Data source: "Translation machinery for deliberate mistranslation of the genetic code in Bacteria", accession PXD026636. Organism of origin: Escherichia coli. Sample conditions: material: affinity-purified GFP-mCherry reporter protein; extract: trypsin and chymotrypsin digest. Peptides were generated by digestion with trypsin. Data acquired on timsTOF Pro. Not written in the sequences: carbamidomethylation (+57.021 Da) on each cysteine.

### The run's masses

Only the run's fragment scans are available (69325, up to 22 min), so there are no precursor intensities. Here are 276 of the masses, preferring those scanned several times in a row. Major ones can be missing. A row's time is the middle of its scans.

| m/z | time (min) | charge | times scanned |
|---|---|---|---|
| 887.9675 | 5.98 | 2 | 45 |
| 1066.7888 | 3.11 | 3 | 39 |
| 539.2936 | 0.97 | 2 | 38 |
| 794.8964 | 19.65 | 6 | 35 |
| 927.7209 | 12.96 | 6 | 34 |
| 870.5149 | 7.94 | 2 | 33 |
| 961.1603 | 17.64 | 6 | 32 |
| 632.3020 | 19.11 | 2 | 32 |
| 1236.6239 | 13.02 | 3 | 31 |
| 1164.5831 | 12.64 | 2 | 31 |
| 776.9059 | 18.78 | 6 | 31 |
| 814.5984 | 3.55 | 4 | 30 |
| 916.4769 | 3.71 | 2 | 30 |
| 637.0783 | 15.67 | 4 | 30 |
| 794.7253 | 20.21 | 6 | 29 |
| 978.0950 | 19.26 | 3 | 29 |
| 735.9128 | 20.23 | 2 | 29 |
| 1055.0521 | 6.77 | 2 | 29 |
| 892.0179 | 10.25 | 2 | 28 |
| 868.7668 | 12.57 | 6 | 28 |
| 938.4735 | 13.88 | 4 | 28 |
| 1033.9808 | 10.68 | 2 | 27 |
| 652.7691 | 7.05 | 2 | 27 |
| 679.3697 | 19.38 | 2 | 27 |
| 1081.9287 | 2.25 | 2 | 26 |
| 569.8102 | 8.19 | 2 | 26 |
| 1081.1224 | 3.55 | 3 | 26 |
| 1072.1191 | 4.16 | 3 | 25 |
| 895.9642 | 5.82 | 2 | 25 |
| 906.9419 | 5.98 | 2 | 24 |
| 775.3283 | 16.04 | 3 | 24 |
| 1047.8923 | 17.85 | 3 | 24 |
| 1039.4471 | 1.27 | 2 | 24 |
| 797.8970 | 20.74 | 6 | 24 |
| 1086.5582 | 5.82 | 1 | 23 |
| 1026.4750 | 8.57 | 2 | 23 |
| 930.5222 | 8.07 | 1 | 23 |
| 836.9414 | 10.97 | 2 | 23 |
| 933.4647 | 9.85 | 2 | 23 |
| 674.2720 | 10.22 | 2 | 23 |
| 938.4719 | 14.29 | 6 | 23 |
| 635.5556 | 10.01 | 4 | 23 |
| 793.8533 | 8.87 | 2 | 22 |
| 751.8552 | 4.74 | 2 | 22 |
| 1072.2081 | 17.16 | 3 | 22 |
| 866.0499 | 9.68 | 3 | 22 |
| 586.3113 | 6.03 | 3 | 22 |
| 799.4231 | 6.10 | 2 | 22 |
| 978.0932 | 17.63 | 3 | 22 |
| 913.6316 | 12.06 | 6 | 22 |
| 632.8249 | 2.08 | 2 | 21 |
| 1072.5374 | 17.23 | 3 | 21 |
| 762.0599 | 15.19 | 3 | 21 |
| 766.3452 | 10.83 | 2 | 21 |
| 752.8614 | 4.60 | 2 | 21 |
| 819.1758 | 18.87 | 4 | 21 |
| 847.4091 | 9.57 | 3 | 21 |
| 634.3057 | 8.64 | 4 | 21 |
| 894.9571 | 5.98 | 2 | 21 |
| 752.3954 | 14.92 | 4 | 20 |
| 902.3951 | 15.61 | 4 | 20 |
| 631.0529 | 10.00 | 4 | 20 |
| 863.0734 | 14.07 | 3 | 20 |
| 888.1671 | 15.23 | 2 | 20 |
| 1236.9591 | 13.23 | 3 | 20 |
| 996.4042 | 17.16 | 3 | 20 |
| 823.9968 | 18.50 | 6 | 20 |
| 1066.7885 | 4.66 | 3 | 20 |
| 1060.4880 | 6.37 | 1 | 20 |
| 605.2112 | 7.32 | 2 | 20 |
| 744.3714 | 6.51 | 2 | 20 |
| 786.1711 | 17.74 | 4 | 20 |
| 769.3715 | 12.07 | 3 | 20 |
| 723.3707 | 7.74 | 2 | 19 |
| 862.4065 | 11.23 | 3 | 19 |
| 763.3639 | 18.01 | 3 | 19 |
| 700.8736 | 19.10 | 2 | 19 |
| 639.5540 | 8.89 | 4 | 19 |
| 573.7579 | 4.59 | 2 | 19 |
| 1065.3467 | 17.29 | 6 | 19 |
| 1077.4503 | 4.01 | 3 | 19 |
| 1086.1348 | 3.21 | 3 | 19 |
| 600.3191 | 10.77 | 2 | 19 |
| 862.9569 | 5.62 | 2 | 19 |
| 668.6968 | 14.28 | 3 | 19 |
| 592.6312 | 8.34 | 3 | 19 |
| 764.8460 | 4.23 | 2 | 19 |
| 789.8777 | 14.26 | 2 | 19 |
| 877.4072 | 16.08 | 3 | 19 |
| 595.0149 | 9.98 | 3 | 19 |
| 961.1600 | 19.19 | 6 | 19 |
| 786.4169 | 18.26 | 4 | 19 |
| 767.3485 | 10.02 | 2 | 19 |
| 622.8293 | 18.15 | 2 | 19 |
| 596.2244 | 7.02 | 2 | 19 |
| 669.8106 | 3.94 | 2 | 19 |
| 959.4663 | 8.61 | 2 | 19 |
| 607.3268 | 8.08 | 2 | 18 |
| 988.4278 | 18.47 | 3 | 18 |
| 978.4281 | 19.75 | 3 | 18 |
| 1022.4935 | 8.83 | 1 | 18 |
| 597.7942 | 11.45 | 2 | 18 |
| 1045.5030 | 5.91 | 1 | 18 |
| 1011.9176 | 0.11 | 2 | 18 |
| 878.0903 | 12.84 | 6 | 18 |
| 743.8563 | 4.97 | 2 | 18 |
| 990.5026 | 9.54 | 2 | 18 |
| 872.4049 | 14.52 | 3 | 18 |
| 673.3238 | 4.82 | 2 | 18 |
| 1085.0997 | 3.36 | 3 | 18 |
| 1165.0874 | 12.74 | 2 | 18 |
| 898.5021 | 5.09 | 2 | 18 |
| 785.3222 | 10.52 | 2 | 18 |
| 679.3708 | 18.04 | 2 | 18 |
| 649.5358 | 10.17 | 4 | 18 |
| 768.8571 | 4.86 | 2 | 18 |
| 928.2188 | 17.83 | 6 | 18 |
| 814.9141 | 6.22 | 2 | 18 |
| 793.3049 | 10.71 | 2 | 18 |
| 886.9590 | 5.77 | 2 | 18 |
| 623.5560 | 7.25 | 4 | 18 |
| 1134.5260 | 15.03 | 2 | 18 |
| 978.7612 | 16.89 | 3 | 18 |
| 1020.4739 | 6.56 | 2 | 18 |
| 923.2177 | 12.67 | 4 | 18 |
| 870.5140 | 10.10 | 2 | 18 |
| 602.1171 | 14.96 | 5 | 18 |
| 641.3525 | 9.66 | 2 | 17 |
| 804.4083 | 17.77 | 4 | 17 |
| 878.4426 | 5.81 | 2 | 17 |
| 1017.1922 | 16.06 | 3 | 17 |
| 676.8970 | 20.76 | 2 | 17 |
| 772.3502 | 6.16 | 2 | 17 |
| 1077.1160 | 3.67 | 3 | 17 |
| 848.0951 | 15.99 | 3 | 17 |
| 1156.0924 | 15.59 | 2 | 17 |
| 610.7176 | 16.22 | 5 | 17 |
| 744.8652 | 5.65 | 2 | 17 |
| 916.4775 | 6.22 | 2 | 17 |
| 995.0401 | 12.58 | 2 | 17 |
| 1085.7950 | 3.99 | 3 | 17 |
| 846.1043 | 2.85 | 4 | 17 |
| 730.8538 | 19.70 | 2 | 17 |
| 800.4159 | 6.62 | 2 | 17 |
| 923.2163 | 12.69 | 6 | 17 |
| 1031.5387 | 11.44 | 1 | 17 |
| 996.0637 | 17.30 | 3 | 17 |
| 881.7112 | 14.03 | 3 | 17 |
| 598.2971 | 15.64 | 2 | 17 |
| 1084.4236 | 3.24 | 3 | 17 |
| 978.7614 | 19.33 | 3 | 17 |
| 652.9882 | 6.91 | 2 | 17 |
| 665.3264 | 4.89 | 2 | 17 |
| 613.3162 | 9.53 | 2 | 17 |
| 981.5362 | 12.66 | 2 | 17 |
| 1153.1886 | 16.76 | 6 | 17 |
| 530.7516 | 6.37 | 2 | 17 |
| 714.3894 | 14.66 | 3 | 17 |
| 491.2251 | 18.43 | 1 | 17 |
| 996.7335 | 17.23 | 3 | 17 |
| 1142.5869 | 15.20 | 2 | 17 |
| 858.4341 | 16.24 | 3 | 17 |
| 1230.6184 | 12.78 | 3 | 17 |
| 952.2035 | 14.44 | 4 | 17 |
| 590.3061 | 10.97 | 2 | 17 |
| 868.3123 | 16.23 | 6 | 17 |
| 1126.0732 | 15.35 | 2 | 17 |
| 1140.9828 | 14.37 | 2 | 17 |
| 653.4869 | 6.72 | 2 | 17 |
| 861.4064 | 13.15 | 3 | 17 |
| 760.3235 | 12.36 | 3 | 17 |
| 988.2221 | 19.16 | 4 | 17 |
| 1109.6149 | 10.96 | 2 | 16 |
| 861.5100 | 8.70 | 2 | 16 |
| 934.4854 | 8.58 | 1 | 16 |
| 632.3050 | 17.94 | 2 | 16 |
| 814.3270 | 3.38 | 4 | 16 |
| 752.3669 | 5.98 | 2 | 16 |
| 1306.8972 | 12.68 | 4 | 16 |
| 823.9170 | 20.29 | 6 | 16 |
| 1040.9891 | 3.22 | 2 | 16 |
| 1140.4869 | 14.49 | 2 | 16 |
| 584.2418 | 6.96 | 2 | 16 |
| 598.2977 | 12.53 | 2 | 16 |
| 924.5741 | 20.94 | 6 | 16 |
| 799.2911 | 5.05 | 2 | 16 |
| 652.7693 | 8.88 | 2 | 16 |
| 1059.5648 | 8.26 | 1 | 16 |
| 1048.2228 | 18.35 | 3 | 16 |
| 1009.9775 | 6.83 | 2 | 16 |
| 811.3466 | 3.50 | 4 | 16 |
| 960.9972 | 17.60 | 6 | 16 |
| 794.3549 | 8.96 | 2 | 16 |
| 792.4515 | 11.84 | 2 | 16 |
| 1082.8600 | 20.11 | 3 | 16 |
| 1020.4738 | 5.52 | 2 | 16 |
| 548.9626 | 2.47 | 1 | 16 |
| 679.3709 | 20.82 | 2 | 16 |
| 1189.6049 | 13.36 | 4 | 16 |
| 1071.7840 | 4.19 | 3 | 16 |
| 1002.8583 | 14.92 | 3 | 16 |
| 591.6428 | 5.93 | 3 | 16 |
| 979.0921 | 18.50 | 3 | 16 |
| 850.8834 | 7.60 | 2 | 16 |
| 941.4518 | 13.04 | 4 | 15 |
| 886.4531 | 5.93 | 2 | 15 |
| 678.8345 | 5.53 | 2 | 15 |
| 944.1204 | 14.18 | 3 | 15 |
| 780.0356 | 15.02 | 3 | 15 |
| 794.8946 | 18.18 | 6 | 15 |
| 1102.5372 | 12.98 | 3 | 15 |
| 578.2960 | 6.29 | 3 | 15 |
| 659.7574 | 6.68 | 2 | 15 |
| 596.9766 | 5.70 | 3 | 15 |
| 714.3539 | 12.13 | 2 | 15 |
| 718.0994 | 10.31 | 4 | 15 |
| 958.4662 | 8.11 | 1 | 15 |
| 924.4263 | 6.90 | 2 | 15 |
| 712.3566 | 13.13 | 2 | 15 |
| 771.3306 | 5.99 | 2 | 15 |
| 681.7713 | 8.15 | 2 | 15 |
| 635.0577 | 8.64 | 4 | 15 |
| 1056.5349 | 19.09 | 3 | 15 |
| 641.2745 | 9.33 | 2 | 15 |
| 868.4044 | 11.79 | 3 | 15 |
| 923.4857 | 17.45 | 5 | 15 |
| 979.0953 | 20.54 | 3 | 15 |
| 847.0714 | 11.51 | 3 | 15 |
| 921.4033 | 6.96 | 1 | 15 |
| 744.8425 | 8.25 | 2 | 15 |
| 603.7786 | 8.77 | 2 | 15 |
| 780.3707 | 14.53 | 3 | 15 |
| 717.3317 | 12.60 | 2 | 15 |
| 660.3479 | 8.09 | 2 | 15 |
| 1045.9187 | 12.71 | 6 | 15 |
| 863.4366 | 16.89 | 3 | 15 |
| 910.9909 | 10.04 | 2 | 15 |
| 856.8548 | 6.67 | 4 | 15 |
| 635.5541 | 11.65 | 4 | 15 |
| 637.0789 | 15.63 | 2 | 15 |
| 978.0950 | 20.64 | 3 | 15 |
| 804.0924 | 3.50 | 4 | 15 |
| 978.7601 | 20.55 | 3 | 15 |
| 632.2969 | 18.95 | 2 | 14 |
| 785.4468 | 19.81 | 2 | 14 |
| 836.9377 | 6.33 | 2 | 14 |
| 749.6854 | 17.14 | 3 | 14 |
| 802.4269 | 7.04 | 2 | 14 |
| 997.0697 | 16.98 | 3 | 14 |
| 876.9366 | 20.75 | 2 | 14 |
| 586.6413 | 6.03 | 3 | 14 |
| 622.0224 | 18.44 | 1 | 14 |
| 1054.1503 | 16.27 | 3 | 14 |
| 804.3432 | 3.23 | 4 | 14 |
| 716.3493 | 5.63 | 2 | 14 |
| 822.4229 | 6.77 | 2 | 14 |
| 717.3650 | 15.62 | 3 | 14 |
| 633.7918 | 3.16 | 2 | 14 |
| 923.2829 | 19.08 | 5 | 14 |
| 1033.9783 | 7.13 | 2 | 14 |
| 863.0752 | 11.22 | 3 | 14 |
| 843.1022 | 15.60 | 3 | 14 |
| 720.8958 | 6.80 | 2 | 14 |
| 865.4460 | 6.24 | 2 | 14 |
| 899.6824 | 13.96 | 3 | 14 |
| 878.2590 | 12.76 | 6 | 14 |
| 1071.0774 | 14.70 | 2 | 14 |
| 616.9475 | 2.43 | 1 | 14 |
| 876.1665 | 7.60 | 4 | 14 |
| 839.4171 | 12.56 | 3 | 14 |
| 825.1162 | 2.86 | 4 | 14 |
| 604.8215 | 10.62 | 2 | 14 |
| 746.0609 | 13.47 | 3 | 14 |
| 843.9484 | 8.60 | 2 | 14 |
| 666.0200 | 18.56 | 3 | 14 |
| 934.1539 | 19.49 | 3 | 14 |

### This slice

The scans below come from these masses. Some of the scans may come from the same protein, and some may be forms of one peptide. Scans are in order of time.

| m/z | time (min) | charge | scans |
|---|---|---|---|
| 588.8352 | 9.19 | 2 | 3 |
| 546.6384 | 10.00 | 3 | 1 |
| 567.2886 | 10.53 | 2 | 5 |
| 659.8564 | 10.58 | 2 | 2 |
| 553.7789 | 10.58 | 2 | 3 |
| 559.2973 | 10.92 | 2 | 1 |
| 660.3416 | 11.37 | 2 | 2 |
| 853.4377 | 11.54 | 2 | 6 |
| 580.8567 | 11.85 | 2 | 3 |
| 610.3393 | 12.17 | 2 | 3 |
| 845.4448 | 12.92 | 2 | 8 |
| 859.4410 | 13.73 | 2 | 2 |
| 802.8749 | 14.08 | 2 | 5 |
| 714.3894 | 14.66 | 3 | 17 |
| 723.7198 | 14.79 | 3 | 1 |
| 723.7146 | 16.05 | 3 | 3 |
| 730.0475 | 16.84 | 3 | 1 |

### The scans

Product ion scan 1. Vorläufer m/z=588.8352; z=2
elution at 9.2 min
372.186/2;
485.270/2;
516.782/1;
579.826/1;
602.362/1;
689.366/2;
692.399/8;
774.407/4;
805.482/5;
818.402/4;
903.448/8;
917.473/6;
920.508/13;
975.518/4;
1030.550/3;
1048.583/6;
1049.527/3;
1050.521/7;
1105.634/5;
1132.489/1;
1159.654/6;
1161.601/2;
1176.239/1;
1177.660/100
Rank 1: AGKDLGFEVIK
Certainty: 0.99
Other possibilities: nothing close
Interpreted peaks:
372.186/2 = b4+;
485.270/2 = b5+;
516.782/1 = none;
579.826/1 = prec-H2O++;
602.362/1 = none;
689.366/2 = b7+;
692.399/8 = y6+;
774.407/4 = none;
805.482/5 = y7+;
818.402/4 = b8+;
903.448/8 = none;
917.473/6 = b9+;
920.508/13 = y8+;
975.518/4 = none;
1030.550/3 = b10+;
1048.583/6 = y9+;
1049.527/3 = none;
1050.521/7 = none;
1105.634/5 = y10+;
1132.489/1 = none;
1159.654/6 = none;
1161.601/2 = none;
1176.239/1 = none;
1177.660/100 = none

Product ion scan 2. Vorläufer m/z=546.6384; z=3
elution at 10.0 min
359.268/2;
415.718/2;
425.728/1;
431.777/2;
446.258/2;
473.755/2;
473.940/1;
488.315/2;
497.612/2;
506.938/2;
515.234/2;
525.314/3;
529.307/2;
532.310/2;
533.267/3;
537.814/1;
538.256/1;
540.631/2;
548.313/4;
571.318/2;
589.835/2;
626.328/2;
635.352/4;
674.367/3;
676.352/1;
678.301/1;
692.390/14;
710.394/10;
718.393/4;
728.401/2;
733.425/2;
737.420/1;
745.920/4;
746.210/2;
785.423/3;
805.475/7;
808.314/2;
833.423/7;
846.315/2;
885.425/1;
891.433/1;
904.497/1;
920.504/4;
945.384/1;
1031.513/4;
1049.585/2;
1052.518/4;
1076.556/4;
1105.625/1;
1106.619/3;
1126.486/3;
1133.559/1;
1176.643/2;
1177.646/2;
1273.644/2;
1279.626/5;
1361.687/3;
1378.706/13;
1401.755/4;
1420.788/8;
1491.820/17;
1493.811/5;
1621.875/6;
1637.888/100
Compared with scan 1, this peptide measures about 461.24 Da heavier. Recurring here: that scan's y6+, y7+, y8+ and y10+. Moved by the same mass: that scan's b4+ to 833.423 (b8+ here), b8+ to 1279.626 (b12+ here), b9+ to 1378.706 (b13+ here).
Rank 1: FADKAGKDLGFEVIK
Certainty: 0.99
Other possibilities: nothing close
Interpreted peaks:
359.268/2 = y3+;
415.718/2 = none;
425.728/1 = none;
431.777/2 = none;
446.258/2 = none;
473.755/2 = b9++;
473.940/1 = none;
488.315/2 = y4+;
497.612/2 = y14+++;
506.938/2 = none;
515.234/2 = none;
525.314/3 = none;
529.307/2 = none;
532.310/2 = none;
533.267/3 = b5+;
537.814/1 = none;
538.256/1 = none;
540.631/2 = prec-H2O+++;
548.313/4 = none;
571.318/2 = none;
589.835/2 = none;
626.328/2 = none;
635.352/4 = none;
674.367/3 = none;
676.352/1 = none;
678.301/1 = none;
692.390/14 = y6+;
710.394/10 = y13++;
718.393/4 = b7+;
728.401/2 = none;
733.425/2 = none;
737.420/1 = none;
745.920/4 = y14++;
746.210/2 = none;
785.423/3 = none;
805.475/7 = y7+;
808.314/2 = none;
833.423/7 = b8+;
846.315/2 = none;
885.425/1 = none;
891.433/1 = none;
904.497/1 = none;
920.504/4 = y8+;
945.384/1 = none;
1031.513/4 = none;
1049.585/2 = none;
1052.518/4 = none;
1076.556/4 = none;
1105.625/1 = y10+;
1106.619/3 = none;
1126.486/3 = none;
1133.559/1 = b11-NH3+;
1176.643/2 = y11+;
1177.646/2 = y11+ M+1;
1273.644/2 = none;
1279.626/5 = b12+;
1361.687/3 = b13-NH3+;
1378.706/13 = b13+;
1401.755/4 = y13-H2O+;
1420.788/8 = none;
1491.820/17 = none;
1493.811/5 = none;
1621.875/6 = none;
1637.888/100 = prec+

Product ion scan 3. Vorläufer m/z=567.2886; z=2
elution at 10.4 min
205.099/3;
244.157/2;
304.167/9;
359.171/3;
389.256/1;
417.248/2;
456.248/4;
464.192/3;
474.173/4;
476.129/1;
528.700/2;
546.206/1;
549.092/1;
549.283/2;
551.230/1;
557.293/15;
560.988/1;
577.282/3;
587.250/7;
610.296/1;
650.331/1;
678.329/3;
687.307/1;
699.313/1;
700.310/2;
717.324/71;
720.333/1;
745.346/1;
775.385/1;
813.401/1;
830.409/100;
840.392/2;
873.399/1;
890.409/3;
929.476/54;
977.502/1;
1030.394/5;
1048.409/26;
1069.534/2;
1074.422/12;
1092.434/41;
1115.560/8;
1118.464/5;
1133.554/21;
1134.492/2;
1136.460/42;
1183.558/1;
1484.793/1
Rank 1: GFVICTPDPK
Certainty: 0.99
Other possibilities: nothing close
Interpreted peaks:
205.099/3 = b2+;
244.157/2 = none;
304.167/9 = b3+;
359.171/3 = y6++;
389.256/1 = a4+;
417.248/2 = b4+;
456.248/4 = y4+;
464.192/3 = none;
474.173/4 = none;
476.129/1 = none;
528.700/2 = none;
546.206/1 = none;
549.092/1 = none;
549.283/2 = a5+;
551.230/1 = none;
557.293/15 = y5+;
560.988/1 = none;
577.282/3 = b5+;
587.250/7 = none;
610.296/1 = none;
650.331/1 = a6+;
678.329/3 = b6+;
687.307/1 = none;
699.313/1 = y6-H2O+;
700.310/2 = none;
717.324/71 = y6+;
720.333/1 = none;
745.346/1 = none;
775.385/1 = b7+;
813.401/1 = none;
830.409/100 = y7+;
840.392/2 = none;
873.399/1 = none;
890.409/3 = b8+;
929.476/54 = y8+;
977.502/1 = none;
1030.394/5 = none;
1048.409/26 = none;
1069.534/2 = none;
1074.422/12 = none;
1092.434/41 = none;
1115.560/8 = none;
1118.464/5 = none;
1133.554/21 = none;
1134.492/2 = none;
1136.460/42 = none;
1183.558/1 = none;
1484.793/1 = none

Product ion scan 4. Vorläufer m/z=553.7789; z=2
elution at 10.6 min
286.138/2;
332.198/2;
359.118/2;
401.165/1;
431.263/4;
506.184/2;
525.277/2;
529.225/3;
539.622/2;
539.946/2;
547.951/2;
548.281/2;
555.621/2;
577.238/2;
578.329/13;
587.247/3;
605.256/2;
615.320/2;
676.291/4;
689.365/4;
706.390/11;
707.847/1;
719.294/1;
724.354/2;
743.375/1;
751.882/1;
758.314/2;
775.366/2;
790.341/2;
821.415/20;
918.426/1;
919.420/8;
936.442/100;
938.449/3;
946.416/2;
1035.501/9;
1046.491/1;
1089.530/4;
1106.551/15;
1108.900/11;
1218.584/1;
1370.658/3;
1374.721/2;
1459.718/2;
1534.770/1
Rank 1: AVDDQFVNAK
Certainty: 0.99
Other possibilities: nothing close
Interpreted peaks:
286.138/2 = b3+;
332.198/2 = y3+;
359.118/2 = internal DDQ;
401.165/1 = b4+;
431.263/4 = y4+;
506.184/2 = internal DDQF;
525.277/2 = none;
529.225/3 = b5+;
539.622/2 = none;
539.946/2 = none;
547.951/2 = none;
548.281/2 = none;
555.621/2 = none;
577.238/2 = none;
578.329/13 = y5+;
587.247/3 = none;
605.256/2 = none;
615.320/2 = none;
676.291/4 = b6+;
689.365/4 = y6-NH3+;
706.390/11 = y6+;
707.847/1 = none;
719.294/1 = none;
724.354/2 = none;
743.375/1 = none;
751.882/1 = none;
758.314/2 = none;
775.366/2 = b7+;
790.341/2 = none;
821.415/20 = y7+;
918.426/1 = y8-H2O+;
919.420/8 = y8-NH3+;
936.442/100 = y8+;
938.449/3 = none;
946.416/2 = none;
1035.501/9 = y9+;
1046.491/1 = none;
1089.530/4 = none;
1106.551/15 = prec+;
1108.900/11 = none;
1218.584/1 = none;
1370.658/3 = none;
1374.721/2 = none;
1459.718/2 = none;
1534.770/1 = none

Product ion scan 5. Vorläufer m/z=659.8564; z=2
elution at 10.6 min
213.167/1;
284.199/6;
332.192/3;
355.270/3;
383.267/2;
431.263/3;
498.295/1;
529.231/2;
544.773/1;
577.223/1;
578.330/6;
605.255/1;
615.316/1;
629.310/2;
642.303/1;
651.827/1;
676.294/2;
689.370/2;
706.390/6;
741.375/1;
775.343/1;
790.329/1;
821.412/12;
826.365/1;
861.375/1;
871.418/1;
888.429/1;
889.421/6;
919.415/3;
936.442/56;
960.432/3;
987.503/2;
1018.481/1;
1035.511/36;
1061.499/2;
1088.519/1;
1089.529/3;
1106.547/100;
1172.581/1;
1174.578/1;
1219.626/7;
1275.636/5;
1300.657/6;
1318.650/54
Against scan 4, the neutral mass is about 212.15 Da heavier. Shared peaks include that scan's y3+, y4+, y5+, y6+, y7+, y8+ and y9+. Shifted by that mass: scan 4's b3+ to 498.295 (b5+ here), b5+ to 741.375 (b7+ here), b6+ to 888.429 (b8+ here), b7+ to 987.503 (b9+ here).
Rank 1: VIAVDDQFVNAK
Certainty: 0.99
Other possibilities: nothing close
Interpreted peaks:
213.167/1 = none;
284.199/6 = b3+;
332.192/3 = y3+;
355.270/3 = a4+;
383.267/2 = b4+;
431.263/3 = y4+;
498.295/1 = b5+;
529.231/2 = none;
544.773/1 = y10-H2O++;
577.223/1 = none;
578.330/6 = y5+;
605.255/1 = none;
615.316/1 = none;
629.310/2 = none;
642.303/1 = none;
651.827/1 = none;
676.294/2 = none;
689.370/2 = y6-NH3+;
706.390/6 = y6+;
741.375/1 = b7+;
775.343/1 = none;
790.329/1 = none;
821.412/12 = y7+;
826.365/1 = none;
861.375/1 = none;
871.418/1 = b8-NH3+;
888.429/1 = b8+;
889.421/6 = none;
919.415/3 = y8-NH3+;
936.442/56 = y8+;
960.432/3 = none;
987.503/2 = b9+;
1018.481/1 = y9-NH3+;
1035.511/36 = y9+;
1061.499/2 = none;
1088.519/1 = y10-H2O+;
1089.529/3 = y10-NH3+;
1106.547/100 = y10+;
1172.581/1 = b11+;
1174.578/1 = none;
1219.626/7 = y11+;
1275.636/5 = none;
1300.657/6 = none;
1318.650/54 = none

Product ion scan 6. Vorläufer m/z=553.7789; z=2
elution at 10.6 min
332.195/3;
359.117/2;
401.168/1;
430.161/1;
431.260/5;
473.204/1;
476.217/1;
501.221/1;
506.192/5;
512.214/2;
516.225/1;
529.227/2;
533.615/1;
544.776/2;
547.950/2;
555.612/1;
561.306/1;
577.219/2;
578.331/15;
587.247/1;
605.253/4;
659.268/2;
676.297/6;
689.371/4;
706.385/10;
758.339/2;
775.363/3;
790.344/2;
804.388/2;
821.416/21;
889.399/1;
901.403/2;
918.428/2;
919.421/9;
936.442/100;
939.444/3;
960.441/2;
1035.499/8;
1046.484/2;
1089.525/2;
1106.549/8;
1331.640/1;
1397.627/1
Same precursor as scan 4 and at about the same time. The peaks in common include scan 4's b7+, y3+, y4+, y5+, y6+, y7+, y8+ and y9+.
Rank 1: AVDDQFVNAK
Certainty: 0.99
Other possibilities: nothing close
Interpreted peaks:
332.195/3 = y3+;
359.117/2 = internal DDQ;
401.168/1 = b4+;
430.161/1 = none;
431.260/5 = y4+;
473.204/1 = none;
476.217/1 = none;
501.221/1 = none;
506.192/5 = internal DDQF;
512.214/2 = none;
516.225/1 = none;
529.227/2 = b5+;
533.615/1 = none;
544.776/2 = prec-H2O++;
547.950/2 = none;
555.612/1 = none;
561.306/1 = y5-NH3+;
577.219/2 = none;
578.331/15 = y5+;
587.247/1 = none;
605.253/4 = none;
659.268/2 = b6-NH3+;
676.297/6 = b6+;
689.371/4 = y6-NH3+;
706.385/10 = y6+;
758.339/2 = b7-NH3+;
775.363/3 = b7+;
790.344/2 = none;
804.388/2 = y7-NH3+;
821.416/21 = y7+;
889.399/1 = b8+;
901.403/2 = none;
918.428/2 = y8-H2O+;
919.421/9 = y8-NH3+;
936.442/100 = y8+;
939.444/3 = none;
960.441/2 = b9+;
1035.499/8 = y9+;
1046.484/2 = none;
1089.525/2 = none;
1106.549/8 = prec+;
1331.640/1 = none;
1397.627/1 = none

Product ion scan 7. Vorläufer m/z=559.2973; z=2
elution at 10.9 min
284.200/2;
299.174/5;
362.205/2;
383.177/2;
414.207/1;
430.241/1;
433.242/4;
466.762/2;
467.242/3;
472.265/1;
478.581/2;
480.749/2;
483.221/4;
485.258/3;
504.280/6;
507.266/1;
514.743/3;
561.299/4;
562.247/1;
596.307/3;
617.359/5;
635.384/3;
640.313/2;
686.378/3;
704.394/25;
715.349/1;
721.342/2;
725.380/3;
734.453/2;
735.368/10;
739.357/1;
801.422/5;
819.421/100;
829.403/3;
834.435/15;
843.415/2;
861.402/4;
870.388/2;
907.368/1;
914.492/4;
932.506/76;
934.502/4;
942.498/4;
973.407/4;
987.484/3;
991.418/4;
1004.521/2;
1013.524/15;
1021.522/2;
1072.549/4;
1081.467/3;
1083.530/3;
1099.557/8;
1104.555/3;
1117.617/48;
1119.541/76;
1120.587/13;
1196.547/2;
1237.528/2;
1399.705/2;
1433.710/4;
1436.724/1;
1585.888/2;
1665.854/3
Rank 1: NAIDSLAASGAK
Certainty: 0.99
Other possibilities: nothing close
Interpreted peaks:
284.200/2 = none;
299.174/5 = b3+;
362.205/2 = y4+;
383.177/2 = none;
414.207/1 = none;
430.241/1 = none;
433.242/4 = y5+;
466.762/2 = y10++;
467.242/3 = none;
472.265/1 = none;
478.581/2 = none;
480.749/2 = none;
483.221/4 = b5-H2O+;
485.258/3 = none;
504.280/6 = y6+;
507.266/1 = none;
514.743/3 = none;
561.299/4 = none;
562.247/1 = none;
596.307/3 = b6-H2O+;
617.359/5 = y7+;
635.384/3 = none;
640.313/2 = none;
686.378/3 = y8-H2O+;
704.394/25 = y8+;
715.349/1 = none;
721.342/2 = none;
725.380/3 = none;
734.453/2 = none;
735.368/10 = none;
739.357/1 = b8-NH3+;
801.422/5 = y9-H2O+;
819.421/100 = y9+;
829.403/3 = none;
834.435/15 = none;
843.415/2 = b9+;
861.402/4 = none;
870.388/2 = none;
907.368/1 = none;
914.492/4 = y10-H2O+;
932.506/76 = y10+;
934.502/4 = none;
942.498/4 = none;
973.407/4 = none;
987.484/3 = none;
991.418/4 = none;
1004.521/2 = none;
1013.524/15 = none;
1021.522/2 = none;
1072.549/4 = none;
1081.467/3 = none;
1083.530/3 = none;
1099.557/8 = none;
1104.555/3 = none;
1117.617/48 = none;
1119.541/76 = none;
1120.587/13 = none;
1196.547/2 = none;
1237.528/2 = none;
1399.705/2 = none;
1433.710/4 = none;
1436.724/1 = none;
1585.888/2 = none;
1665.854/3 = none

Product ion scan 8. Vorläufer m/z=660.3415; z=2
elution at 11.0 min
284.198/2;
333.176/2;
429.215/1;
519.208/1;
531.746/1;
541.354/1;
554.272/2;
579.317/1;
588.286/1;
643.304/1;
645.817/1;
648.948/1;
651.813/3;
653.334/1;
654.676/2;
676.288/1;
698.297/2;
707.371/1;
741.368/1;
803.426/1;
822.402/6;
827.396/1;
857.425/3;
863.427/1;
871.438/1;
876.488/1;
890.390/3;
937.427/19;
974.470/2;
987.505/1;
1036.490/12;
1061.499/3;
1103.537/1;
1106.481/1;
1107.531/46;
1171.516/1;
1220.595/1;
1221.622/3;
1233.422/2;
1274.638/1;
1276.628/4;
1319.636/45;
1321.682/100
Compared with scan 5, the neutral mass is about 0.97 Da heavier. The peaks in common include scan 5's b3+, b7+ and b9+. Shifted by that mass: that scan's y6+ to 707.371, y8+ to 937.427, y9+ to 1036.490, y10+ to 1107.531, y11+ to 1220.595.
Rank 1: VIAVDDQFVN[+0.9840]AK
Certainty: 0.85
Other possibilities: nothing close
Interpreted peaks:
284.198/2 = b3+;
333.176/2 = y3+;
429.215/1 = none;
519.208/1 = none;
531.746/1 = none;
541.354/1 = none;
554.272/2 = y10++;
579.317/1 = y5+;
588.286/1 = none;
643.304/1 = none;
645.817/1 = none;
648.948/1 = none;
651.813/3 = none;
653.334/1 = none;
654.676/2 = none;
676.288/1 = none;
698.297/2 = none;
707.371/1 = y6+;
741.368/1 = b7+;
803.426/1 = none;
822.402/6 = y7+;
827.396/1 = none;
857.425/3 = none;
863.427/1 = none;
871.438/1 = none;
876.488/1 = none;
890.390/3 = none;
937.427/19 = y8+;
974.470/2 = none;
987.505/1 = b9+;
1036.490/12 = y9+;
1061.499/3 = none;
1103.537/1 = none;
1106.481/1 = none;
1107.531/46 = y10+;
1171.516/1 = none;
1220.595/1 = y11+;
1221.622/3 = none;
1233.422/2 = none;
1274.638/1 = none;
1276.628/4 = none;
1319.636/45 = none;
1321.682/100 = none

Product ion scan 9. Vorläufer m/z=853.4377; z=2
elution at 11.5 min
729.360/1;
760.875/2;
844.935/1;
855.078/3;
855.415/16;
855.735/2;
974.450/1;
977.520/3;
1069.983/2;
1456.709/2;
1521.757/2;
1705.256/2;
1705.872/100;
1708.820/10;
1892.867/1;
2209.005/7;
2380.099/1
Rank 1: GKPMDTVPLVM[+15.9949]MAATK
Certainty: 0.30
Other possibilities: GKPMDTVPLVMM[+15.9949]AATK - 0.25
The site of the modification is ambiguous.
Interpreted peaks for the first candidate:
729.360/1 = b7+;
760.875/2 = y14++;
844.935/1 = prec-NH3++;
855.078/3 = none;
855.415/16 = none;
855.735/2 = none;
974.450/1 = none;
977.520/3 = y9+;
1069.983/2 = none;
1456.709/2 = none;
1521.757/2 = none;
1705.256/2 = none;
1705.872/100 = prec+;
1708.820/10 = none;
1892.867/1 = none;
2209.005/7 = none;
2380.099/1 = none

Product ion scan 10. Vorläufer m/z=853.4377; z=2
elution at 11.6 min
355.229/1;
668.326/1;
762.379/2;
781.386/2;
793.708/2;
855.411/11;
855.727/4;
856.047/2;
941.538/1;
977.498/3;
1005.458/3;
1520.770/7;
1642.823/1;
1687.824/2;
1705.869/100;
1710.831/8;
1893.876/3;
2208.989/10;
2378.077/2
Rank 1: GKPMDTVPLVM[+15.9949]MAATK
Certainty: 0.25
Other possibilities: GKPMDTVPLVMM[+15.9949]AATK - 0.20; GKPM[+15.9949]DTVPLVMMAATK - 0.15
The site of the modification is ambiguous.
Interpreted peaks for the first candidate:
355.229/1 = none;
668.326/1 = none;
762.379/2 = none;
781.386/2 = none;
793.708/2 = none;
855.411/11 = none;
855.727/4 = none;
856.047/2 = none;
941.538/1 = none;
977.498/3 = y9+;
1005.458/3 = none;
1520.770/7 = y14+;
1642.823/1 = none;
1687.824/2 = none;
1705.869/100 = prec+;
1710.831/8 = none;
1893.876/3 = none;
2208.989/10 = none;
2378.077/2 = none

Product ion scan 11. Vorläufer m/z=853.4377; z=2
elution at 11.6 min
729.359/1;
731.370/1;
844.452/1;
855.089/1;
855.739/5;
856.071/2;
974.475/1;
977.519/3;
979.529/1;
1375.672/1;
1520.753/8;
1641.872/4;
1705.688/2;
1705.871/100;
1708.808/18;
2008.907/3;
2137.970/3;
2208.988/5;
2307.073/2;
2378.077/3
Rank 1: GKPMDTVPLVM[+15.9949]MAATK
Certainty: 0.30
Other possibilities: GKPMDTVPLVMM[+15.9949]AATK - 0.25
The site of the modification is ambiguous.
Interpreted peaks for the first candidate:
729.359/1 = b7+;
731.370/1 = none;
844.452/1 = none;
855.089/1 = none;
855.739/5 = none;
856.071/2 = none;
974.475/1 = none;
977.519/3 = y9+;
979.529/1 = none;
1375.672/1 = none;
1520.753/8 = y14+;
1641.872/4 = none;
1705.688/2 = none;
1705.871/100 = prec+;
1708.808/18 = none;
2008.907/3 = none;
2137.970/3 = none;
2208.988/5 = none;
2307.073/2 = none;
2378.077/3 = none

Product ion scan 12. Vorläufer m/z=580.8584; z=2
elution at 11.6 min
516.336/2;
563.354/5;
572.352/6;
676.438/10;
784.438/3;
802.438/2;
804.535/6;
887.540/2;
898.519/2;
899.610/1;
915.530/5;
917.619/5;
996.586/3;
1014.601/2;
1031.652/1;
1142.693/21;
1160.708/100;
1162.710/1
Rank 1: ENLKLGFLVK
Certainty: 0.99
Other possibilities: nothing close
Interpreted peaks:
516.336/2 = y9++;
563.354/5 = y5+;
572.352/6 = none;
676.438/10 = y6+;
784.438/3 = b7-H2O+;
802.438/2 = b7+;
804.535/6 = y7+;
887.540/2 = a8+;
898.519/2 = none;
899.610/1 = none;
915.530/5 = b8+;
917.619/5 = y8+;
996.586/3 = b9-H2O+;
1014.601/2 = b9+;
1031.652/1 = y9+;
1142.693/21 = none;
1160.708/100 = prec+;
1162.710/1 = none

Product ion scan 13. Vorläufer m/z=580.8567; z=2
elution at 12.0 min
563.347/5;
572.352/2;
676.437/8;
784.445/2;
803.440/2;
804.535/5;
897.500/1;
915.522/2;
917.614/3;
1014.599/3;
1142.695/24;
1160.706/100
The same precursor as scan 12 and at about the same time. The peaks in common include that scan's b8+, b9+, y5+, y6+, y7+ and y8+.
Rank 1: ENLKLGFLVK
Certainty: 0.99
Other possibilities: nothing close
Interpreted peaks:
563.347/5 = y5+;
572.352/2 = prec-NH3++;
676.437/8 = y6+;
784.445/2 = b7-H2O+;
803.440/2 = none;
804.535/5 = y7+;
897.500/1 = none;
915.522/2 = b8+;
917.614/3 = y8+;
1014.599/3 = b9+;
1142.695/24 = none;
1160.706/100 = prec+

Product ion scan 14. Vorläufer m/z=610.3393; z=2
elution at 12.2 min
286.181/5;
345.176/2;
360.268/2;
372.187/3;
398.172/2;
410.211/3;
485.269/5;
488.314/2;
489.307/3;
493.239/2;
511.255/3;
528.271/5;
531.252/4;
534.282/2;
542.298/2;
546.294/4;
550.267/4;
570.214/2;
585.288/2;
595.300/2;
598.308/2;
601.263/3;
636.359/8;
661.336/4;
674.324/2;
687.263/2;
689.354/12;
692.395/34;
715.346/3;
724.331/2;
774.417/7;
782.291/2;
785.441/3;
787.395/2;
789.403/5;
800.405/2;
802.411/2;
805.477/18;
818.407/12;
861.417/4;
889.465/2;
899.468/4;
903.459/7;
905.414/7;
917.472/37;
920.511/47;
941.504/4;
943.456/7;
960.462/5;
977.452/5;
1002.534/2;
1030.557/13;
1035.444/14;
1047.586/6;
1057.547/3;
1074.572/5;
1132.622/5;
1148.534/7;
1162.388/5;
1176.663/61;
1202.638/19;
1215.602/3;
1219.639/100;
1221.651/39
Relative to scan 1, the neutral mass is about 43.01 Da heavier. The peaks in common include scan 1's b4+, b5+, b7+, b8+, b9+ and b10+.
Rank 1: AGKDLGFEVIK[+43.0058]
Certainty: 0.75
Other possibilities: [+43.0058]-AGKDLGFEVIK - 0.05; AGK[+43.0058]DLGFEVIK - 0.05
The site of the modification is ambiguous.
Interpreted peaks for the first candidate:
286.181/5 = y2-NH3+;
345.176/2 = none;
360.268/2 = none;
372.187/3 = b4+;
398.172/2 = none;
410.211/3 = none;
485.269/5 = b5+;
488.314/2 = none;
489.307/3 = none;
493.239/2 = none;
511.255/3 = none;
528.271/5 = none;
531.252/4 = none;
534.282/2 = none;
542.298/2 = b6+;
546.294/4 = none;
550.267/4 = none;
570.214/2 = none;
585.288/2 = none;
595.300/2 = none;
598.308/2 = none;
601.263/3 = none;
636.359/8 = none;
661.336/4 = none;
674.324/2 = none;
687.263/2 = none;
689.354/12 = b7+;
692.395/34 = none;
715.346/3 = none;
724.331/2 = none;
774.417/7 = none;
782.291/2 = none;
785.441/3 = none;
787.395/2 = none;
789.403/5 = none;
800.405/2 = b8-H2O+;
802.411/2 = none;
805.477/18 = none;
818.407/12 = b8+;
861.417/4 = none;
889.465/2 = none;
899.468/4 = b9-H2O+;
903.459/7 = none;
905.414/7 = none;
917.472/37 = b9+;
920.511/47 = none;
941.504/4 = none;
943.456/7 = none;
960.462/5 = none;
977.452/5 = none;
1002.534/2 = none;
1030.557/13 = b10+;
1035.444/14 = none;
1047.586/6 = none;
1057.547/3 = none;
1074.572/5 = y9-NH3+;
1132.622/5 = none;
1148.534/7 = none;
1162.388/5 = none;
1176.663/61 = none;
1202.638/19 = none;
1215.602/3 = none;
1219.639/100 = none;
1221.651/39 = none

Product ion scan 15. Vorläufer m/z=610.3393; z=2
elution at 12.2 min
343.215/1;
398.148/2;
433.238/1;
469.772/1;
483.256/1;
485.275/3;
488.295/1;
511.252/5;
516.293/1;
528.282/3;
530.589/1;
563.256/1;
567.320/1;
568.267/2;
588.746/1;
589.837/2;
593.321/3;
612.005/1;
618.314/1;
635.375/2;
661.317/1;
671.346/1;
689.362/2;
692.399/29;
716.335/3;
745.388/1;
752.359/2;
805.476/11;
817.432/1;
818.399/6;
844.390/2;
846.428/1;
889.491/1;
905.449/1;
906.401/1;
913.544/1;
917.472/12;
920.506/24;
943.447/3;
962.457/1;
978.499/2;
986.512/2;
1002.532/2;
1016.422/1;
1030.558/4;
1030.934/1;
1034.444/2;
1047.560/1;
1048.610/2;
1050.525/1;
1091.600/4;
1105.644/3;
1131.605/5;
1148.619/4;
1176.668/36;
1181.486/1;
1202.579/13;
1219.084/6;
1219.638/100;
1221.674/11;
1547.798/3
Relative to scan 1, this peptide measures about 43.01 Da heavier. Recurring here: that scan's y6+, y7+ and y8+. Shifted by that mass: that scan's b5+ to 528.282, y9+ to 1091.600, y10+ to 1148.619.
Rank 1: AGK[+43.0058]DLGFEVIK
Certainty: 0.60
Other possibilities: [+43.0058]-AGKDLGFEVIK - 0.25
The site of the modification is ambiguous.
Interpreted peaks for the first candidate:
343.215/1 = none;
398.148/2 = none;
433.238/1 = none;
469.772/1 = none;
483.256/1 = none;
485.275/3 = none;
488.295/1 = none;
511.252/5 = b5-NH3+;
516.293/1 = none;
528.282/3 = b5+;
530.589/1 = none;
563.256/1 = none;
567.320/1 = none;
568.267/2 = b6-NH3+;
588.746/1 = none;
589.837/2 = none;
593.321/3 = none;
612.005/1 = none;
618.314/1 = none;
635.375/2 = y5+;
661.317/1 = none;
671.346/1 = none;
689.362/2 = none;
692.399/29 = y6+;
716.335/3 = none;
745.388/1 = none;
752.359/2 = none;
805.476/11 = y7+;
817.432/1 = none;
818.399/6 = none;
844.390/2 = b8-NH3+;
846.428/1 = none;
889.491/1 = none;
905.449/1 = none;
906.401/1 = none;
913.544/1 = none;
917.472/12 = none;
920.506/24 = y8+;
943.447/3 = b9-NH3+;
962.457/1 = none;
978.499/2 = none;
986.512/2 = none;
1002.532/2 = none;
1016.422/1 = none;
1030.558/4 = none;
1030.934/1 = none;
1034.444/2 = none;
1047.560/1 = none;
1048.610/2 = none;
1050.525/1 = none;
1091.600/4 = y9+;
1105.644/3 = none;
1131.605/5 = y10-NH3+;
1148.619/4 = y10+;
1176.668/36 = none;
1181.486/1 = none;
1202.579/13 = none;
1219.084/6 = none;
1219.638/100 = none;
1221.674/11 = none;
1547.798/3 = none

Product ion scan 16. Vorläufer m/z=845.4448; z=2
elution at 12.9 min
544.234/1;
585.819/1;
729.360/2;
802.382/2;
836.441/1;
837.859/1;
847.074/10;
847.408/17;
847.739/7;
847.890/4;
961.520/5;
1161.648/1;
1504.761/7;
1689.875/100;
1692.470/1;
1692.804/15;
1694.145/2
Rank 1: GKPMDTVPLVMMAATK
Certainty: 0.60
Other possibilities: nothing close
Interpreted peaks:
544.234/1 = none;
585.819/1 = none;
729.360/2 = b7+;
802.382/2 = none;
836.441/1 = prec-H2O++;
837.859/1 = none;
847.074/10 = none;
847.408/17 = none;
847.739/7 = none;
847.890/4 = none;
961.520/5 = y9+;
1161.648/1 = y11+;
1504.761/7 = y14+;
1689.875/100 = prec+;
1692.470/1 = none;
1692.804/15 = none;
1694.145/2 = none

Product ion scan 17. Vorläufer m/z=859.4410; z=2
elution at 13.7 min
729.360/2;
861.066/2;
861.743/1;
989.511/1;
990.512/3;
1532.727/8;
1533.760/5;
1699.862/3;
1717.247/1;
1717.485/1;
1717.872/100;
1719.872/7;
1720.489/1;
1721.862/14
Rank 1: GKPMDTVPLVMMAAT[+27.9949]K
Certainty: 0.30
Other possibilities: nothing close
Interpreted peaks:
729.360/2 = b7+;
861.066/2 = none;
861.743/1 = none;
989.511/1 = y9+;
990.512/3 = none;
1532.727/8 = y14+;
1533.760/5 = none;
1699.862/3 = none;
1717.247/1 = none;
1717.485/1 = none;
1717.872/100 = prec+;
1719.872/7 = none;
1720.489/1 = none;
1721.862/14 = none

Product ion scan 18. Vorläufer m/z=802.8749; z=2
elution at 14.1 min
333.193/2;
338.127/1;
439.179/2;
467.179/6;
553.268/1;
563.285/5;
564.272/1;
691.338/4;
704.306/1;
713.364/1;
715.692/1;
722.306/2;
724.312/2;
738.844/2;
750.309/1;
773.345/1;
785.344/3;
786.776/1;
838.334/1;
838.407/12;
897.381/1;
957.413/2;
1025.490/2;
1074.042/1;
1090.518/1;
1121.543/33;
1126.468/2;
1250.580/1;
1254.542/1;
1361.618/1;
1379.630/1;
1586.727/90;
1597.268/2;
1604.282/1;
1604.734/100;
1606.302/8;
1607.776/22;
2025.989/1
Rank 1: QPEEPWFQTEWK
Certainty: 0.99
Other possibilities: nothing close
Interpreted peaks:
333.193/2 = y2+;
338.127/1 = none;
439.179/2 = none;
467.179/6 = b4-NH3+;
553.268/1 = none;
563.285/5 = y4+;
564.272/1 = none;
691.338/4 = y5+;
704.306/1 = none;
713.364/1 = none;
715.692/1 = none;
722.306/2 = none;
724.312/2 = none;
738.844/2 = y11++;
750.309/1 = b6-NH3+;
773.345/1 = none;
785.344/3 = none;
786.776/1 = none;
838.334/1 = none;
838.407/12 = y6+;
897.381/1 = b7-NH3+;
957.413/2 = none;
1025.490/2 = none;
1074.042/1 = none;
1090.518/1 = none;
1121.543/33 = y8+;
1126.468/2 = b9-NH3+;
1250.580/1 = y9+;
1254.542/1 = b10-H2O+;
1361.618/1 = y10-H2O+;
1379.630/1 = y10+;
1586.727/90 = none;
1597.268/2 = none;
1604.282/1 = none;
1604.734/100 = prec+;
1606.302/8 = none;
1607.776/22 = none;
2025.989/1 = none

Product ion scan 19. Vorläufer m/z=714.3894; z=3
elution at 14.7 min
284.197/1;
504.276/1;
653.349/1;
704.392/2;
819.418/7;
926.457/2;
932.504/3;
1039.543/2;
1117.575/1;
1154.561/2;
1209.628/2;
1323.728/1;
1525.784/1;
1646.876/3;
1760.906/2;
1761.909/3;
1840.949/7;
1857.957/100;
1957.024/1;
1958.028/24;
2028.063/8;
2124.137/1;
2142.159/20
Compared with scan 7, this peptide measures about 1023.57 Da heavier. Shared peaks include that scan's y6+, y8+, y9+ and y10+.
Rank 1: IAVPDGEKTLNAIDSLAASGAK
Certainty: 0.90
Other possibilities: nothing close
Interpreted peaks:
284.197/1 = b3+;
504.276/1 = y6+;
653.349/1 = b13-NH3++;
704.392/2 = y8+;
819.418/7 = y9+;
926.457/2 = none;
932.504/3 = y10+;
1039.543/2 = none;
1117.575/1 = y12+;
1154.561/2 = none;
1209.628/2 = none;
1323.728/1 = none;
1525.784/1 = none;
1646.876/3 = none;
1760.906/2 = y18+;
1761.909/3 = y18+ M+1;
1840.949/7 = y19-NH3+;
1857.957/100 = y19+;
1957.024/1 = y20+;
1958.028/24 = none;
2028.063/8 = y21+;
2124.137/1 = none;
2142.159/20 = none

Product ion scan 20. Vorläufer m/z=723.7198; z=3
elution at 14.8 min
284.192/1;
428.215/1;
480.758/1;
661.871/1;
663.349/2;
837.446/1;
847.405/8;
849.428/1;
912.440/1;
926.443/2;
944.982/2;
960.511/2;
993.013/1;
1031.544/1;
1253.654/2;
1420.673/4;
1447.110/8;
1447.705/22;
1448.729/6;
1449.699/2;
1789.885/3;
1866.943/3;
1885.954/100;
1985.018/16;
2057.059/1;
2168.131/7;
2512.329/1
Rank 1: IAVPDGEKTLNAIDS[+27.9949]LAASGAK
Certainty: 0.20
Other possibilities: IAVPDGEKTLNAIDSLAAS[+27.9949]GAK - 0.20
The site of the modification is ambiguous.
Interpreted peaks for the first candidate:
284.192/1 = b3+;
428.215/1 = none;
480.758/1 = y10++;
661.871/1 = b13++;
663.349/2 = none;
837.446/1 = y17++;
847.405/8 = y9+;
849.428/1 = none;
912.440/1 = none;
926.443/2 = none;
944.982/2 = none;
960.511/2 = y10+;
993.013/1 = y20++;
1031.544/1 = y11+;
1253.654/2 = none;
1420.673/4 = none;
1447.110/8 = none;
1447.705/22 = none;
1448.729/6 = none;
1449.699/2 = none;
1789.885/3 = none;
1866.943/3 = none;
1885.954/100 = y19+;
1985.018/16 = y20+;
2057.059/1 = none;
2168.131/7 = none;
2512.329/1 = none

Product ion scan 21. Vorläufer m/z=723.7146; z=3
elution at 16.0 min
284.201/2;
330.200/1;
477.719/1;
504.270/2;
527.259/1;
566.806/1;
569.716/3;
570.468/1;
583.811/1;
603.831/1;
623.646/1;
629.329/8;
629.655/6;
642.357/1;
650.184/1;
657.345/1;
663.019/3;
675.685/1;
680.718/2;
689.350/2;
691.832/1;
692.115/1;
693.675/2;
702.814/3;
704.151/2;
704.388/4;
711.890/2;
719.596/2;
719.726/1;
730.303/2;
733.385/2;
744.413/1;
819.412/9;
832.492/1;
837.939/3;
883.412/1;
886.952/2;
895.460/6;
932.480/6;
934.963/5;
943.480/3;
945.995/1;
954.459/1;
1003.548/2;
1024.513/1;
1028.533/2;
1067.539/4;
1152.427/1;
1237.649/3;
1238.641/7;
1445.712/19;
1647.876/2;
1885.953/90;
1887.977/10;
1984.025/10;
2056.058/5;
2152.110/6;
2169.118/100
Rank 1: IAVPDGEKT[+27.9949]LNAIDSLAASGAK
Certainty: 0.40
Other possibilities: nothing close
Interpreted peaks:
284.201/2 = b3+;
330.200/1 = none;
477.719/1 = none;
504.270/2 = y6+;
527.259/1 = none;
566.806/1 = none;
569.716/3 = none;
570.468/1 = none;
583.811/1 = b11++;
603.831/1 = none;
623.646/1 = none;
629.329/8 = none;
629.655/6 = none;
642.357/1 = none;
650.184/1 = none;
657.345/1 = none;
663.019/3 = none;
675.685/1 = none;
680.718/2 = none;
689.350/2 = none;
691.832/1 = none;
692.115/1 = none;
693.675/2 = none;
702.814/3 = none;
704.151/2 = none;
704.388/4 = y8+;
711.890/2 = none;
719.596/2 = none;
719.726/1 = none;
730.303/2 = none;
733.385/2 = b14++;
744.413/1 = y15++;
819.412/9 = y9+;
832.492/1 = none;
837.939/3 = none;
883.412/1 = none;
886.952/2 = none;
895.460/6 = b18-H2O++;
932.480/6 = none;
934.963/5 = y19-NH3++;
943.480/3 = y19++;
945.995/1 = none;
954.459/1 = none;
1003.548/2 = y11+;
1024.513/1 = none;
1028.533/2 = y21++;
1067.539/4 = none;
1152.427/1 = none;
1237.649/3 = b12+;
1238.641/7 = none;
1445.712/19 = none;
1647.876/2 = b16-H2O+;
1885.953/90 = y19+;
1887.977/10 = none;
1984.025/10 = none;
2056.058/5 = y21+;
2152.110/6 = none;
2169.118/100 = none

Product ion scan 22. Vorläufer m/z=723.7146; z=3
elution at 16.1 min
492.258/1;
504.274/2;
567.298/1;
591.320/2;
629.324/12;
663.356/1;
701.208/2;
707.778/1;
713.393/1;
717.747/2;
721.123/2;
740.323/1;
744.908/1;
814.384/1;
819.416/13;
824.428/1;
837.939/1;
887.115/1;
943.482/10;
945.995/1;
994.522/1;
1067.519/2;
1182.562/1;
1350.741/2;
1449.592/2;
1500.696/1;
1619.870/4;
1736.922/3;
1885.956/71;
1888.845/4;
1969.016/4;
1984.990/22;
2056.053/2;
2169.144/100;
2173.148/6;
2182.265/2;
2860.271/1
Rank 1: IAVPDGEKT[+27.9949]LNAIDSLAASGAK
Certainty: 0.35
Other possibilities: nothing close
Interpreted peaks:
492.258/1 = none;
504.274/2 = y6+;
567.298/1 = none;
591.320/2 = none;
629.324/12 = y19+++;
663.356/1 = none;
701.208/2 = none;
707.778/1 = none;
713.393/1 = none;
717.747/2 = none;
721.123/2 = none;
740.323/1 = none;
744.908/1 = none;
814.384/1 = none;
819.416/13 = y9+;
824.428/1 = b16-H2O++;
837.939/1 = none;
887.115/1 = none;
943.482/10 = y19++;
945.995/1 = none;
994.522/1 = none;
1067.519/2 = none;
1182.562/1 = none;
1350.741/2 = b13+;
1449.592/2 = none;
1500.696/1 = none;
1619.870/4 = none;
1736.922/3 = b17+;
1885.956/71 = y19+;
1888.845/4 = none;
1969.016/4 = none;
1984.990/22 = y20+;
2056.053/2 = y21+;
2169.144/100 = prec+;
2173.148/6 = none;
2182.265/2 = none;
2860.271/1 = none

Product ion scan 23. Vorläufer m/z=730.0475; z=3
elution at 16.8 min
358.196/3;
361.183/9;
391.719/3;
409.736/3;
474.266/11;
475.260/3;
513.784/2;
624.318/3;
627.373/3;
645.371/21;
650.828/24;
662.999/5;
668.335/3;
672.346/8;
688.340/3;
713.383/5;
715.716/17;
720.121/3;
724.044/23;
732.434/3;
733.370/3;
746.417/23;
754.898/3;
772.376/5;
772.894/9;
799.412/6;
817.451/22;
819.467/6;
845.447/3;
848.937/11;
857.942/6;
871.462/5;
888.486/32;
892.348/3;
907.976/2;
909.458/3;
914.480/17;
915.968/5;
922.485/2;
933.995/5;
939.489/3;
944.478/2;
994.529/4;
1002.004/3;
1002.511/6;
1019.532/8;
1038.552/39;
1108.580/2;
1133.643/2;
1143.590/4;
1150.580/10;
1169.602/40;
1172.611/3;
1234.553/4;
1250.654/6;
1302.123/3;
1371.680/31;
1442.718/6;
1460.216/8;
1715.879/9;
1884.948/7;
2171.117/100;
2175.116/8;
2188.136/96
Rank 1: GKPMDTVPLVMMAATK[+43.0058]IGER
Certainty: 0.90
Other possibilities: nothing close
Interpreted peaks:
358.196/3 = none;
361.183/9 = y3+;
391.719/3 = none;
409.736/3 = none;
474.266/11 = y4+;
475.260/3 = none;
513.784/2 = none;
624.318/3 = none;
627.373/3 = none;
645.371/21 = y5+;
650.828/24 = b12++;
662.999/5 = none;
668.335/3 = none;
672.346/8 = none;
688.340/3 = none;
713.383/5 = none;
715.716/17 = none;
720.121/3 = none;
724.044/23 = prec-H2O+++;
732.434/3 = none;
733.370/3 = none;
746.417/23 = y6+;
754.898/3 = none;
772.376/5 = b15++;
772.894/9 = none;
799.412/6 = none;
817.451/22 = y7+;
819.467/6 = none;
845.447/3 = none;
848.937/11 = b16-H2O++;
857.942/6 = b16++;
871.462/5 = y8-NH3+;
888.486/32 = y8+;
892.348/3 = none;
907.976/2 = none;
909.458/3 = none;
914.480/17 = b17++;
915.968/5 = none;
922.485/2 = b9-NH3+;
933.995/5 = b18-H2O++;
939.489/3 = b9+;
944.478/2 = y17-H2O++;
994.529/4 = none;
1002.004/3 = y18++;
1002.511/6 = y9-NH3+;
1019.532/8 = y9+;
1038.552/39 = b10+;
1108.580/2 = none;
1133.643/2 = none;
1143.590/4 = none;
1150.580/10 = y10+;
1169.602/40 = b11+;
1172.611/3 = none;
1234.553/4 = none;
1250.654/6 = none;
1302.123/3 = none;
1371.680/31 = b13+;
1442.718/6 = b14+;
1460.216/8 = none;
1715.879/9 = none;
1884.948/7 = b18+;
2171.117/100 = none;
2175.116/8 = none;
2188.136/96 = prec+

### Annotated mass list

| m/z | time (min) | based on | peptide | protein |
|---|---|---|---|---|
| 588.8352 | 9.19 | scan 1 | AGKDLGFEVIK | araF |
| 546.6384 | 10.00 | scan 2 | FADKAGKDLGFEVIK | araF |
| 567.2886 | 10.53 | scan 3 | GFVICTPDPK | araF |
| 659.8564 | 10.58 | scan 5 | VIAVDDQFVNAK | araF |
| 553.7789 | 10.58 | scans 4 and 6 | AVDDQFVNAK | araF |
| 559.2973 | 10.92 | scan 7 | NAIDSLAASGAK | araF |
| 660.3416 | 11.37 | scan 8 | VIAVDDQFVN[+0.9840]AK | araF |
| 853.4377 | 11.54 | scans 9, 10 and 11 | GKPMDTVPLVM[+15.9949]MAATK (only a guess) | araF, if the peptide is right |
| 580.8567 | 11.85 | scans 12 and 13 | ENLKLGFLVK | araF |
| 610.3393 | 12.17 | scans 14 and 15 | AGKDLGFEVIK[+43.0058] (site uncertain) | araF |
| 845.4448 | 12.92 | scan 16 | GKPMDTVPLVMMAATK (uncertain) | araF, if the peptide is right |
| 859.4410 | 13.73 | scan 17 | GKPMDTVPLVMMAAT[+27.9949]K (only a guess) | araF, if the peptide is right |
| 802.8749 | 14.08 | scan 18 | QPEEPWFQTEWK | araF |
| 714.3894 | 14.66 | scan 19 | IAVPDGEKTLNAIDSLAASGAK | araF |
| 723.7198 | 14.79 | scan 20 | IAVPDGEKTLNAIDS[+27.9949]LAASGAK (only a guess) | araF, if the peptide is right |
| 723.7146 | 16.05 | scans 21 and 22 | IAVPDGEKT[+27.9949]LNAIDSLAASGAK (only a guess) | araF, if the peptide is right |
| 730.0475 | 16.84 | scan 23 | GKPMDTVPLVMMAATK[+43.0058]IGER | araF |

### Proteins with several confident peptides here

- Scans 1, 2, 3, 4, 5, 6, 7, 8, 12, 13, 14, 15, 18, 19 and 23: 10 peptides of L-arabinose-binding periplasmic protein (araF, P02924). These scans cover residues 24-92 and 108-139 of its 329 residues. Scans 9, 10, 11, 16, 17, 20, 21 and 22 may belong here too.